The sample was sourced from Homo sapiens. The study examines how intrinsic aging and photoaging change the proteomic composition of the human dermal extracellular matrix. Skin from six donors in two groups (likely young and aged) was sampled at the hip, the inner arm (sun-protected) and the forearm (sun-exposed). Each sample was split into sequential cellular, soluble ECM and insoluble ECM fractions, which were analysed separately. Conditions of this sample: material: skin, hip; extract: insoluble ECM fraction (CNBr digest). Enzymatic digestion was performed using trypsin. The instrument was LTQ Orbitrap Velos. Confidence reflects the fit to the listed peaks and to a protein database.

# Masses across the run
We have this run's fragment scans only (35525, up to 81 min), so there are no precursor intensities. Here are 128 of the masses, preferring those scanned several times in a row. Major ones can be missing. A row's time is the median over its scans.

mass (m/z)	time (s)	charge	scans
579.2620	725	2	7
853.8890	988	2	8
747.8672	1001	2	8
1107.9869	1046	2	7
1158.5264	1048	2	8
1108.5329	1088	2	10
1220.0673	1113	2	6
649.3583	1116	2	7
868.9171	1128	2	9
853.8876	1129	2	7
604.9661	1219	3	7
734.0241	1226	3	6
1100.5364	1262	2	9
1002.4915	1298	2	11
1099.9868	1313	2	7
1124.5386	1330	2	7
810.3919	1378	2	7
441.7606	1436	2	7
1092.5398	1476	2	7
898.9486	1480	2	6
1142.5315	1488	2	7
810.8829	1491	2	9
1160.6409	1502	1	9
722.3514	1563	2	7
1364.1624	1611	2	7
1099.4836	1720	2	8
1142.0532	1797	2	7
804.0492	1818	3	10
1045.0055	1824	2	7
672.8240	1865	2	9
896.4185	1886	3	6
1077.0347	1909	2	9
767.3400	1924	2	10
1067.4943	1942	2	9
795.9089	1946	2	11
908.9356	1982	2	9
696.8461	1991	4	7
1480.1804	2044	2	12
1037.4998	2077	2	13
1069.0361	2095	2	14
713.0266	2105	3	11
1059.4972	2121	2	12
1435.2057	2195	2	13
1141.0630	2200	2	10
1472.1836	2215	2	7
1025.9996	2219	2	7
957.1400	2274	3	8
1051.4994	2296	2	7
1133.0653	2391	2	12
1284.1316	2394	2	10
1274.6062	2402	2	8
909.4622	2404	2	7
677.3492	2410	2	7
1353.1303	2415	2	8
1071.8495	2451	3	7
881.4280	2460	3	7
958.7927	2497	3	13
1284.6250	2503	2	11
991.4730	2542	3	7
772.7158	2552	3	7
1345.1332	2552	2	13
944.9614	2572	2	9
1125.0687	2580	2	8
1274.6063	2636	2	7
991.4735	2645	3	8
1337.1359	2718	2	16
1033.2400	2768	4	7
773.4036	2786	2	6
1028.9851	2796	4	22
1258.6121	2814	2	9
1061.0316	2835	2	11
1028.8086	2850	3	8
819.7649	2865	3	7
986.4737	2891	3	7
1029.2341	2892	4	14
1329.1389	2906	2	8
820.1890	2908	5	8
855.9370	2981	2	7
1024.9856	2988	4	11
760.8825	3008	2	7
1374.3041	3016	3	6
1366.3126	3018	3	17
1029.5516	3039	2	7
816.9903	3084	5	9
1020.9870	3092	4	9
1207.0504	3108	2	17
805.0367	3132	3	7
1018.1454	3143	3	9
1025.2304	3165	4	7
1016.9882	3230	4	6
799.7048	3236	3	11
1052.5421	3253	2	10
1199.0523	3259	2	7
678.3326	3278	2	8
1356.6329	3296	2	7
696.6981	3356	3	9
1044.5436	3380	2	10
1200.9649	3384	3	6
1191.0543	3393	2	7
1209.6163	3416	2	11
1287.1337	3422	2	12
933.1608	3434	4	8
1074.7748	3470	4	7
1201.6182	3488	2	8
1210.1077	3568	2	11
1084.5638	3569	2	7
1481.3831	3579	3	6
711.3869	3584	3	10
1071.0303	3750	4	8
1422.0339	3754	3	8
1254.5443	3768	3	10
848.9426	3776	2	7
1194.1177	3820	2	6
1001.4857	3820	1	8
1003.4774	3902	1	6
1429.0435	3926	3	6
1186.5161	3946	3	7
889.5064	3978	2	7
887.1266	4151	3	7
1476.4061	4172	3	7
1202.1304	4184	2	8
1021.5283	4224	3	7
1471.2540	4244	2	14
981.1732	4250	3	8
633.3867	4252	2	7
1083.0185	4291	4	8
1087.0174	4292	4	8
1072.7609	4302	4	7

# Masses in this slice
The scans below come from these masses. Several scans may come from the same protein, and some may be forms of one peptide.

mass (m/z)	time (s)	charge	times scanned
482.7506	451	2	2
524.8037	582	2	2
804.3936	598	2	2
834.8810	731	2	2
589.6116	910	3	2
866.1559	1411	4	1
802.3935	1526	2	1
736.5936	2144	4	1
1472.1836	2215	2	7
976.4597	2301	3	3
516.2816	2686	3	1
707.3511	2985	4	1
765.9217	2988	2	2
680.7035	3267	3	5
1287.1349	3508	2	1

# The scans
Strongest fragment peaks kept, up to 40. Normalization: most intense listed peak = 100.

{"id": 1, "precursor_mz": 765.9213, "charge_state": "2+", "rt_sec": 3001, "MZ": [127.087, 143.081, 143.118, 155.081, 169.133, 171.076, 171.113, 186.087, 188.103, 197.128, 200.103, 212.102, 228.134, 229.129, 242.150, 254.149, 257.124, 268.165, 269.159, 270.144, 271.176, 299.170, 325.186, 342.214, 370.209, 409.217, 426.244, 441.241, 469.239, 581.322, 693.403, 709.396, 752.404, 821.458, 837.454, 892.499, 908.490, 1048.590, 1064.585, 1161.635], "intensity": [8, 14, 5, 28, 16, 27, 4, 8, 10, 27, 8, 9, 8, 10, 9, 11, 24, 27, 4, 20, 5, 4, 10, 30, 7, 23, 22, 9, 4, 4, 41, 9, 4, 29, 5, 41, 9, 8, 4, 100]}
Annotated peaks: y13 (1161.635), y10 (892.499), y7 (693.403), a5 (342.214), y9 (821.458), internal PG (155.081), internal PGL (268.165), internal P[Oxidation]G (171.076), b4 (257.124), y4-NH3 (409.217), y4 (426.244), internal P[Oxidation]GV (270.144), internal AA (143.081), internal GLPG (325.186), a4 (229.129), internal AGL (242.150), y12 (1048.590), internal PG-CO (127.087), b3 (200.103), internal GVA (228.134), b5 (370.209), internal GL-CO (143.118), y13²⁺ (581.322), internal GL (171.113), internal P[Oxidation]GVAGA (469.239), internal VAGA (299.170)
Peptide: GAAGLP[Oxidation]GVAGAPGLPGPR
Probability correct: 40%
Other candidates: anything else 60%
Protein: Collagen alpha-2(I) chain (COL1A2, P08123), if the peptide is right

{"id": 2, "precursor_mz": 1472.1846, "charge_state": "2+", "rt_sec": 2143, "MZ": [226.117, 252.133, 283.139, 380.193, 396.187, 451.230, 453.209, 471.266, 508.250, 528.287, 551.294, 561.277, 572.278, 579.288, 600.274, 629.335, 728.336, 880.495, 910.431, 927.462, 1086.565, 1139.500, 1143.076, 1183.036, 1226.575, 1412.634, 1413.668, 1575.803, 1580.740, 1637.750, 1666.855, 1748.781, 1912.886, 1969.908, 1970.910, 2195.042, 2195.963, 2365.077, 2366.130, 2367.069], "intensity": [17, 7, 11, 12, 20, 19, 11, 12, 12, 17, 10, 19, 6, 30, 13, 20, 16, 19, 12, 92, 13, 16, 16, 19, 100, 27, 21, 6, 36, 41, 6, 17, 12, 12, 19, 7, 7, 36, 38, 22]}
Annotated peaks: y13 (1226.575), y10 (927.462), y18 (1637.750), y25 (2365.077), y17 (1580.740), b8 (579.288), y15 (1412.634), y7 (629.335), internal P[Oxidation]GPQ (396.187), y25²⁺ (1183.036), b8-H2O (561.277), y21 iso1 (1970.910), b6 (451.230), y6 (528.287), internal PQ (226.117), y19-NH3 (1748.781), internal P[Oxidation]GPQGF (600.274), y21 (1969.908), b5 (380.193), y5 (471.266), y20 (1912.886), y10-NH3 (910.431), b7 (508.250), internal P[Oxidation]GPQG (453.209), internal GPQ (283.139), a8 (551.294), b3 (252.133), y23 (2195.042)
Peptide: GPPGAAGAP[Oxidation]GPQGFQGPAGEP[Oxidation]GEP[Oxidation]GQTGPAGAR
Probability correct: 70%
Other candidates: anything else 30%
Protein: Collagen alpha-2(I) chain (COL1A2, P08123), if the peptide is right

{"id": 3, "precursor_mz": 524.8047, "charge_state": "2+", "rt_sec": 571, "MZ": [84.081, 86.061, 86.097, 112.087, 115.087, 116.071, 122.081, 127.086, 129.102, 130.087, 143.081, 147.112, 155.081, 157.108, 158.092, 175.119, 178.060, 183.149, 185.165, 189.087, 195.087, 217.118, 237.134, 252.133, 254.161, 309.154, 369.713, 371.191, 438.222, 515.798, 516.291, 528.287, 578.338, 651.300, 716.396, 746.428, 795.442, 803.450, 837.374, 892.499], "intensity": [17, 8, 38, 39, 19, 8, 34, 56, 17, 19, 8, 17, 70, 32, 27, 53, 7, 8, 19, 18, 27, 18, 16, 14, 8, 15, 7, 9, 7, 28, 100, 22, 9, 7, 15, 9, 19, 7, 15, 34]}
Annotated peaks: p-NH3²⁺ (516.291), internal PG (155.081), internal PG-CO (127.086), y1 (175.119), Imm-R-NH3 (112.087), Imm-L/I (86.097), y10 (892.499), y1-H2O (157.108), p-H2O²⁺ (515.798), y1-NH3 (158.092), y6 (528.287), y9 (795.442), b2-NH3 (237.134), internal PGP (252.133), b6 (578.338), b8 (746.428), b2 (254.161), y8²⁺ (369.713), b9 (803.450)
Peptide: RPGPIGPAGAR
Probability correct: 99%
Protein: Collagen alpha-2(I) chain (COL1A2, P08123)

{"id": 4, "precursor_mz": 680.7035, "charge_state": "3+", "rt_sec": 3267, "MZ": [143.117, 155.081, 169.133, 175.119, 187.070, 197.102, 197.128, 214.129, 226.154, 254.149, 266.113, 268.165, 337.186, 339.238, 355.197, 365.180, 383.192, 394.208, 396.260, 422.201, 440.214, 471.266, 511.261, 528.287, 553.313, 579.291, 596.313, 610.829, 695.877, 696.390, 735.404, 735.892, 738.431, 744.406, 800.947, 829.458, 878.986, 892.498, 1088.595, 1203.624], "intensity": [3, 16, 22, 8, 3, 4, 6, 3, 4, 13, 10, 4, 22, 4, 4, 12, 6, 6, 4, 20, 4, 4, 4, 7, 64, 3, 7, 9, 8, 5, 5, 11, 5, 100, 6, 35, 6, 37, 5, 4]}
Relative to scan 3, the neutral mass is about 991.49 Da heavier. The peaks in common include that scan's y1, y6 and y10.
Annotated peaks: y16²⁺ (744.406), y12²⁺ (553.313), y10 (892.498), y18²⁺ (829.458), internal PV-CO (169.133), b5-H2O (422.201), internal GP (155.081), internal GPV (254.149), b4-H2O (365.180), y16-NH3²⁺ (735.892), b3-H2O (266.113), y13²⁺ (610.829), y15²⁺ (695.877), y1 (175.119), y6 (528.287), internal PGIDGR (596.313), y19²⁺ (878.986), y17²⁺ (800.947), internal PV (197.128), b4 (383.192), y16-H2O²⁺ (735.404), y12-NH3 (1088.595), y8 (738.431), y5 (471.266), y13-NH3 (1203.624), y6-NH3 (511.261), b5 (440.214), internal GLP (268.165), a4 (355.197), internal GR (214.129), b2 (187.070)
Peptide: EGPVGLPGIDGRPGPIGPAGAR
Probability correct: 99%
Protein: Collagen alpha-2(I) chain (COL1A2, P08123)

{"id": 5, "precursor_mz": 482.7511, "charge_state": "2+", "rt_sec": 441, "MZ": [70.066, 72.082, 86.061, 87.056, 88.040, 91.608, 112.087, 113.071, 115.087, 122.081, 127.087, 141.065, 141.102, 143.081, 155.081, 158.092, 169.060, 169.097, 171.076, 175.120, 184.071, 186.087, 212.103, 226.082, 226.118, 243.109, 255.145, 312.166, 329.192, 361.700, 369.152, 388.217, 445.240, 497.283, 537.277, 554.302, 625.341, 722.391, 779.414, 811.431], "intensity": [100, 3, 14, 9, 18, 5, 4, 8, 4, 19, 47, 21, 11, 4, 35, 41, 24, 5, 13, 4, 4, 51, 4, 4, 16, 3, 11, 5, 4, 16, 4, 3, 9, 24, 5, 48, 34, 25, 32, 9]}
Annotated peaks: Imm-P (70.066), b2 (186.087), y6 (554.302), internal GP-CO (127.087), a2 (158.092), internal GP (155.081), y7 (625.341), y9 (779.414), y8 (722.391), y5 (497.283), b2-NH3 (169.060), internal AGP (226.118), y8²⁺ (361.700), internal PA-CO (141.102), y2-NH3 (255.145), a1 (87.056), internal PA (169.097), y6-NH3 (537.277), y3-NH3 (312.166), y3 (329.192), y1 (175.120), b3-NH3 (226.082), Imm-R-NH3 (112.087), b3 (243.109)
Peptide: NAGPAGPAGPR
Probability correct: 99%
Protein: Collagen alpha-2(I) chain (COL1A2, P08123)

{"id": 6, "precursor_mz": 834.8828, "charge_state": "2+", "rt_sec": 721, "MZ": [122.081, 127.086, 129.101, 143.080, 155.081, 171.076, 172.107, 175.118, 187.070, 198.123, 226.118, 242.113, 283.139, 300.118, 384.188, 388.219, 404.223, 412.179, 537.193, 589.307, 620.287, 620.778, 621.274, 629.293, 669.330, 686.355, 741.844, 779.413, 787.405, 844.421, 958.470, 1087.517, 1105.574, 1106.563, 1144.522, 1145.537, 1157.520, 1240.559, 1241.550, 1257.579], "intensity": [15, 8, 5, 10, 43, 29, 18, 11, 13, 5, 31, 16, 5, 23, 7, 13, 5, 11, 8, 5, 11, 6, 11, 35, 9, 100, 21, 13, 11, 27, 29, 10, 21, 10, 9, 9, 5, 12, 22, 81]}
Annotated peaks: y7 (686.355), y13 (1257.579), internal PG (155.081), y13²⁺ (629.293), internal PGA (226.118), y10 (958.470), internal P[Oxidation]G (171.076), y9 (844.421), internal P[Oxidation]GE (300.118), y16²⁺ (741.844), internal GAP[Oxidation] (242.113), b2 (187.070), y13-NH3 (1240.559), y8 (787.405), b5 (412.179), y1 (175.118), y13-H2O²⁺ (620.287), y11 (1087.517), internal P[Oxidation]G-CO (143.080), y7-NH3 (669.330), y12 (1144.522), internal PG-CO (127.086), a5 (384.188), y13-NH3²⁺ (620.778), internal PGQ (283.139), y4 (404.223), y6 (589.307)
Peptide: GEPGAP[Oxidation]GENGTPGQTGAR
Probability correct: 90%
Protein: Collagen alpha-2(I) chain (COL1A2, P08123)

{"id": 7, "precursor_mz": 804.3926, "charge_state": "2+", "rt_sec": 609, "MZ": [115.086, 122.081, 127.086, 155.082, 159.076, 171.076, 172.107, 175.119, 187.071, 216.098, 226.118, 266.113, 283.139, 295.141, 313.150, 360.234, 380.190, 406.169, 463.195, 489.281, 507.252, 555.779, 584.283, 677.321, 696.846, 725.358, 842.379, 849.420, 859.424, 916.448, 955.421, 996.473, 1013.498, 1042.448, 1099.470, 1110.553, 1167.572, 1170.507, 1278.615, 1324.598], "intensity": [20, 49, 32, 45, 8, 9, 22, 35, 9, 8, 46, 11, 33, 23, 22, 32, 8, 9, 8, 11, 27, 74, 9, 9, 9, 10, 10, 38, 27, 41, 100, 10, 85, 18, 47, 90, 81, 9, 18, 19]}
Annotated peaks: y11 (1110.553), y10 (1013.498), y12 (1167.572), y11²⁺ (555.779), internal PQ (226.118), internal GP (155.082), y9 (916.448), y1 (175.119), internal GPQ (283.139), y3 (360.234), internal GP-CO (127.086), y8 (859.424), y10²⁺ (507.252), b4-H2O (295.141), b4 (313.150), y13-NH3 (1278.615), y4 (489.281), y15²⁺ (725.358), y10-NH3 (996.473), y14²⁺ (696.846), internal GE (187.071), y12²⁺ (584.283), b3 (216.098), b2 (159.076), internal PQGP (380.190)
Peptide: SAGPQGPPGPSGEEGKR
Probability correct: 99%
Protein: Collagen alpha-2(I) chain (COL1A2, P08123)

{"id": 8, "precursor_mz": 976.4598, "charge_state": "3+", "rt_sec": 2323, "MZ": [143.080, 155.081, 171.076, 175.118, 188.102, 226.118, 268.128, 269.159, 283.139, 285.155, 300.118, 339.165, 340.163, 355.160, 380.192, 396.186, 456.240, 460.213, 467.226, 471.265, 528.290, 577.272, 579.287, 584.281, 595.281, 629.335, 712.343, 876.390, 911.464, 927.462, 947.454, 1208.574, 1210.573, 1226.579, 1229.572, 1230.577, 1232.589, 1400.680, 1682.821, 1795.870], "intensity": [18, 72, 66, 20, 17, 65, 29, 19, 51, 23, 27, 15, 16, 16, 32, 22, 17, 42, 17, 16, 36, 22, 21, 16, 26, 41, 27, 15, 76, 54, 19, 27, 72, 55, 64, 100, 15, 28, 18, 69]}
Annotated peaks: y10 (911.464), y13 (1210.573), b2 (155.081), internal GAP (226.118), internal GPQ (283.139), y7 (629.335), y6 (528.290), internal PGPQ (380.192), b3 (268.128), internal GEP[Oxidation] (300.118), b8 (595.281), b8-H2O (577.272), b5 (396.186), y1 (175.118), y10²⁺ (456.240), b6 (467.226), internal PGPQGF (584.281), y5 (471.265), internal PAGE (355.160), internal GPQG (340.163), internal PP[Oxidation]GA (339.165)
Peptide: GPP[Oxidation]GAAGAPGPQGFQGPAGEP[Oxidation]GEPGQTGPAGAR
Probability correct: 30%
Other candidates: GPP[Oxidation]GAAGAPGPQGFQGPAGEPGEP[Oxidation]GQTGPAGAR 5%; anything else 65%
Protein: Collagen alpha-2(I) chain (COL1A2, P08123), if the peptide is right

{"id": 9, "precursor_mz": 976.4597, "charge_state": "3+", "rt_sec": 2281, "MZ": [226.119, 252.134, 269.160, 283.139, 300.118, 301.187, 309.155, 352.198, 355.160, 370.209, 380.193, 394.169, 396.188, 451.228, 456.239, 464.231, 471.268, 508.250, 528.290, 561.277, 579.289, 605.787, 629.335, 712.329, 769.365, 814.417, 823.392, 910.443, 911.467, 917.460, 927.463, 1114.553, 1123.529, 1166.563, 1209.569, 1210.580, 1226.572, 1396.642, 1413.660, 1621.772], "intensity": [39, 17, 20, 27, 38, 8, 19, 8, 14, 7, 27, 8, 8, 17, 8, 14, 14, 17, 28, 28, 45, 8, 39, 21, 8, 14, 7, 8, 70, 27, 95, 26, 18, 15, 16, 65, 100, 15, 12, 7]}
Annotated peaks: y10 (927.463), y13 (1210.580), b8 (579.289), internal PQ (226.119), y7 (629.335), internal GEP[Oxidation] (300.118), y6 (528.290), b8-H2O (561.277), b5 (380.193), internal GPQ (283.139), b4 (309.155), b6 (451.228), b3 (252.134), b7 (508.250), y15 (1396.642), y9 (814.417), y10²⁺ (464.231), y5 (471.268), internal PAGE (355.160), a5 (352.198), y13²⁺ (605.787), internal P[Oxidation]GPQ (396.188), y10-NH3 (910.443), y18 (1621.772)
Peptide: GPPGAAGAP[Oxidation]GPQGFQGPAGEPGEP[Oxidation]GQTGPAGAR
Probability correct: 25%
Other candidates: GPPGAAGAP[Oxidation]GPQGFQGPAGEP[Oxidation]GEPGQTGPAGAR 10%; anything else 65%
Protein: Collagen alpha-2(I) chain (COL1A2, P08123), if the peptide is right

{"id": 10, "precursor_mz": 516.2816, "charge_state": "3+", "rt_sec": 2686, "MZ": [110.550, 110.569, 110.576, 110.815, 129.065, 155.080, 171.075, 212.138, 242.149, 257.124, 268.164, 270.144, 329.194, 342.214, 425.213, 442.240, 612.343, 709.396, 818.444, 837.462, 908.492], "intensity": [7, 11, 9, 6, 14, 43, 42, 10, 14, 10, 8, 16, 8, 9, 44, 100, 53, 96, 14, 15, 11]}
Annotated peaks: y4 (442.240), y7 (709.396), y6 (612.343), y4-NH3 (425.213), internal PG (155.080), internal P[Oxidation]G (171.075), internal P[Oxidation]GV (270.144), y9 (837.462), b2 (129.065), internal AGL (242.149), y10 (908.492), b4 (257.124), y3 (329.194), internal PGL (268.164)
Peptide: GAAGLP[Oxidation]GVAGAPGLP[Oxidation]GPR
Probability correct: 35%
Other candidates: anything else 65%
Protein: Collagen alpha-2(I) chain (COL1A2, P08123), if the peptide is right

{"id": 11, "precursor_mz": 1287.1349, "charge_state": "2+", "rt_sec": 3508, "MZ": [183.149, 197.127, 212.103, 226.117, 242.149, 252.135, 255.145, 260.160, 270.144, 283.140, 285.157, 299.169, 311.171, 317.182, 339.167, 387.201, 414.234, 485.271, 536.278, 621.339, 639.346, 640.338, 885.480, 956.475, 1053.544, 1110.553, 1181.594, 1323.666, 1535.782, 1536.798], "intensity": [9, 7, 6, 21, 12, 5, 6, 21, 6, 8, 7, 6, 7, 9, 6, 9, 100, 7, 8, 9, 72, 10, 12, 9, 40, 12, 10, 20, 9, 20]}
Annotated peaks: y4 (414.234), y7 (639.346), y11 (1053.544), y2 (260.160), internal GPA (226.117), y2-H2O (242.149), y12 (1110.553), y13 (1181.594), y17 (1535.782), y3 (317.182), y10 (956.475), internal GPAG (283.140), internal GPVG (311.171), internal PV (197.127), y5 (485.271), y3-H2O (299.169), internal AGPP[Oxidation] (339.167)
Peptide: GSDGSVGPVGPAGPIGSAGPP[Oxidation]GFPGAPGP[Oxidation]K
Probability correct: 35%
Other candidates: anything else 65%
Protein: Collagen alpha-2(I) chain (COL1A2, P08123), if the peptide is right

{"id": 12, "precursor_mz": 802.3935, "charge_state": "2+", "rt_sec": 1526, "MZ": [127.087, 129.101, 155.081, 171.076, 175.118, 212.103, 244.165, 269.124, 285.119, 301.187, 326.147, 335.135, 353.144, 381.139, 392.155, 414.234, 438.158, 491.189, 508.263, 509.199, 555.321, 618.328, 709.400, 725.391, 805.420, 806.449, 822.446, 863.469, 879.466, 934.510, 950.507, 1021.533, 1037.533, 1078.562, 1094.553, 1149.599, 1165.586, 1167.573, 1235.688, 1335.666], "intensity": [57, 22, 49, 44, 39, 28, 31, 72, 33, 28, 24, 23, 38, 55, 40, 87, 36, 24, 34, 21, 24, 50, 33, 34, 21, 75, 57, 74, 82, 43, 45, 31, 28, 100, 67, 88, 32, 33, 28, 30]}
Annotated peaks: y12 (1078.562), y13 (1149.599), y8 (806.449), y9 (863.469), b3 (269.124), a2 (127.087), b2 (155.081), internal P[Oxidation]G (171.076), y10 (934.510), y1 (175.118), b5-NH3 (438.158), y7 (709.400), y11 (1021.533), y15 (1335.666), internal PN (212.103), b4 (326.147), y5 (555.321), b6-NH3 (509.199)
Peptide: GPNGEAGSAGPPGPP[Oxidation]GLR
Probability correct: 60%
Other candidates: GPNGEAGSAGPP[Oxidation]GPPGLR 5%; anything else 35%
Protein: Collagen alpha-2(I) chain (COL1A2, P08123), if the peptide is right

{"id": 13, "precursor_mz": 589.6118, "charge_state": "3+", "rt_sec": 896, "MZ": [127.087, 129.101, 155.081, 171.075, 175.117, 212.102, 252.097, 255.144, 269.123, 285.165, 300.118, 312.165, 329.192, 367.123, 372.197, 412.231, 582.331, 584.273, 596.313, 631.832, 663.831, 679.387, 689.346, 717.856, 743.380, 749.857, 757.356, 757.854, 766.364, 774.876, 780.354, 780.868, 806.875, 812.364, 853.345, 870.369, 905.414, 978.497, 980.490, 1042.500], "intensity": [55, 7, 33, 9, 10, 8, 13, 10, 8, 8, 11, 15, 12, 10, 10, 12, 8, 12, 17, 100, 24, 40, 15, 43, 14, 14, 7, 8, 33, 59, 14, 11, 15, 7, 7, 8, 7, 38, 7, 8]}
Annotated peaks: a2 (127.087), b2 (155.081), y13²⁺ (663.831), y3-NH3 (312.165), y16²⁺ (806.875), y15²⁺ (749.857), y7 (743.380), b3-NH3 (252.097), y3 (329.192), internal P[Oxidation]GE (300.118), y1 (175.117), y2-NH3 (255.144), y7²⁺ (372.197), internal AGR (285.165), y10 (1042.500), b3 (269.123)
Peptide: GPNGDAGRP[Oxidation]GEP[Oxidation]GLMGPR
Probability correct: 35%
Other candidates: anything else 65%
Protein: Collagen alpha-2(I) chain (COL1A2, P08123), if the peptide is right

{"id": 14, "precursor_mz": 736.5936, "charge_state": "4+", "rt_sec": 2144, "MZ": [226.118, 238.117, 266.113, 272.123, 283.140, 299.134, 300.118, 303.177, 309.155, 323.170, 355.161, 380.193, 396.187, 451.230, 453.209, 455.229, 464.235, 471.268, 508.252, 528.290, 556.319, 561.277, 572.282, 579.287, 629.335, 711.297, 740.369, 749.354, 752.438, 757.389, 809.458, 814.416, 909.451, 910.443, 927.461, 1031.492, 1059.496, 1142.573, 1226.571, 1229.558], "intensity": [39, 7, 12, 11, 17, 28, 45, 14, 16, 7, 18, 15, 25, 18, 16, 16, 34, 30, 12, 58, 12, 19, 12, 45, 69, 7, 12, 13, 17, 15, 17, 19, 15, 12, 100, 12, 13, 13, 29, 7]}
Annotated peaks: y10 (927.461), y7 (629.335), y6 (528.290), internal GEP[Oxidation] (300.118), b8 (579.287), internal PQ (226.118), y10²⁺ (464.235), y5 (471.268), y13 (1226.571), internal P[Oxidation]GQ (299.134), internal P[Oxidation]GPQ (396.187), y9 (814.416), b8-H2O (561.277), internal PAGE (355.161), b6 (451.230), internal GPQ (283.140), y10-H2O²⁺ (455.229), b4 (309.155), internal P[Oxidation]GPQG (453.209), y10-H2O (909.451), b5 (380.193), y8 (757.389), y3 (303.177), b10 (749.354), b7 (508.252), y10-NH3 (910.443), y8-NH3 (740.369), b13 (1031.492), internal PPGA (323.170)
Peptide: GPPGAAGAP[Oxidation]GPQGFQGPAGEP[Oxidation]GEP[Oxidation]GQTGPAGAR
Probability correct: 40%
Other candidates: anything else 60%
Protein: Collagen alpha-2(I) chain (COL1A2, P08123), if the peptide is right

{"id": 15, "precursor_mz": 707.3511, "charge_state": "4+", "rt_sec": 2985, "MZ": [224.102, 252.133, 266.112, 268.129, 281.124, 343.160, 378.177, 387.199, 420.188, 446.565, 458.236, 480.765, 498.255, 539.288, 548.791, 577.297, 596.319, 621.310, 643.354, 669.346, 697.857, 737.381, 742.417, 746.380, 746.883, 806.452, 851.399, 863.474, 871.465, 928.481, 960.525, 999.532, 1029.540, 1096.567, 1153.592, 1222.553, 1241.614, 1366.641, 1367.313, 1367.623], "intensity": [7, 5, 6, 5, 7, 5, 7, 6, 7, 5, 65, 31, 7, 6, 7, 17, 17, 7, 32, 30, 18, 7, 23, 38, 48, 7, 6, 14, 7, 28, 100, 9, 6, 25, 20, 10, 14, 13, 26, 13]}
Annotated peaks: y4 (458.236), y16²⁺ iso1 (746.883), y16²⁺ (746.380), y6 (643.354), y14²⁺ (669.346), y9 (928.481), y11 (1096.567), y7 (742.417), y12 (1153.592), y15²⁺ (697.857), y12²⁺ (577.297), b13 (1222.553), y10 (999.532), y8 (871.465), y11²⁺ (548.791), y16-H2O²⁺ (737.381), internal GPP[Oxidation] (268.129), internal GPP (252.133), internal GEVG (343.160), y14³⁺ (446.565)
Peptide: GEQGPP[Oxidation]GPPGFQGLPGPSGPAGEVGKPGER
Probability correct: 20%
Other candidates: GEQGPPGPP[Oxidation]GFQGLPGPSGPAGEVGKPGER 20%; anything else 60%
Protein: Collagen alpha-2(I) chain (COL1A2, P08123), if the peptide is right

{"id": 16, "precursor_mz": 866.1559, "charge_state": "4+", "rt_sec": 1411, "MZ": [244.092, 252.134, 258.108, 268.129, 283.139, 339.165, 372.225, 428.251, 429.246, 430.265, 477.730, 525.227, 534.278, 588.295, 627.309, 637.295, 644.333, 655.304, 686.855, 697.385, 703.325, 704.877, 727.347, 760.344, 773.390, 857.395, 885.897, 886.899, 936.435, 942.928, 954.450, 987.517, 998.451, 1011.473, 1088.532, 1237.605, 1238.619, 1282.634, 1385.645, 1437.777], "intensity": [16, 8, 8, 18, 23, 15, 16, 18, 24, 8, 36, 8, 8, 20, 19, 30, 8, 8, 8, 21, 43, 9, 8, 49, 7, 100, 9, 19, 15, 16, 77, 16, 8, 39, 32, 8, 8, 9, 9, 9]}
Annotated peaks: y9 (857.395), y10 (954.450), y8 (760.344), y7 (703.325), y11 (1011.473), y10²⁺ (477.730), internal QGP (283.139), internal P[Oxidation]GP (268.129), internal P[Oxidation]GPA (339.165), y10-H2O (936.435), internal PGPSGE (525.227), internal GPP (252.134), y14²⁺ (655.304), internal P[Oxidation]GS (258.108)
Peptide: GLVGEP[Oxidation]GPAGSKGESGNKGEP[Oxidation]GSAGP[Oxidation]QGPPGPSGEEGK
Probability correct: 30%
Other candidates: GLVGEP[Oxidation]GP[Oxidation]AGSKGESGNKGEP[Oxidation]GSAGPQGPPGPSGEEGK 5%; anything else 65%
Protein: Collagen alpha-2(I) chain (COL1A2, P08123), if the peptide is right

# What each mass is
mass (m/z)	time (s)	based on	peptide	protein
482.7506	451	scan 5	NAGPAGPAGPR	COL1A2
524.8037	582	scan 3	RPGPIGPAGAR	COL1A2
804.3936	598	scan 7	SAGPQGPPGPSGEEGKR	COL1A2
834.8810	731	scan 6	GEPGAP[Oxidation]GENGTPGQTGAR	COL1A2
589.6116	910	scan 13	GPNGDAGRP[Oxidation]GEP[Oxidation]GLMGPR (only a guess)	COL1A2, if the peptide is right
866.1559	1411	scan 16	GLVGEP[Oxidation]GPAGSKGESGNKGEP[Oxidation]GSAGP[Oxidation]QGPPGPSGEEGK (only a guess)	COL1A2, if the peptide is right
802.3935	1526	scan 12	GPNGEAGSAGPPGPP[Oxidation]GLR (uncertain)	COL1A2, if the peptide is right
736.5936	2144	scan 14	GPPGAAGAP[Oxidation]GPQGFQGPAGEP[Oxidation]GEP[Oxidation]GQTGPAGAR (only a guess)	COL1A2, if the peptide is right
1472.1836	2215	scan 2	GPPGAAGAP[Oxidation]GPQGFQGPAGEP[Oxidation]GEP[Oxidation]GQTGPAGAR (uncertain)	COL1A2, if the peptide is right
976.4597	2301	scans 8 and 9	GPP[Oxidation]GAAGAPGPQGFQGPAGEP[Oxidation]GEPGQTGPAGAR (only a guess)	COL1A2, if the peptide is right
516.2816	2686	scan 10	GAAGLP[Oxidation]GVAGAPGLP[Oxidation]GPR (only a guess)	COL1A2, if the peptide is right
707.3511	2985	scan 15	GEQGPP[Oxidation]GPPGFQGLPGPSGPAGEVGKPGER (only a guess)	COL1A2, if the peptide is right
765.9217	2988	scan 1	GAAGLP[Oxidation]GVAGAPGLPGPR (only a guess)	COL1A2, if the peptide is right
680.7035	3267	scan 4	EGPVGLPGIDGRPGPIGPAGAR	COL1A2
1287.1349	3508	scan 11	GSDGSVGPVGPAGPIGSAGPP[Oxidation]GFPGAPGP[Oxidation]K (only a guess)	COL1A2, if the peptide is right

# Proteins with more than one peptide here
- Scans 3, 4, 5, 6 and 7: 5 peptides of Collagen alpha-2(I) chain (COL1A2, P08123). These scans cover residues 199-216, 272-282, 365-381 and 465-486 of its 1366 residues. Scans 1, 2, 8, 9, 10, 11, 12, 13, 14, 15 and 16 may belong here too.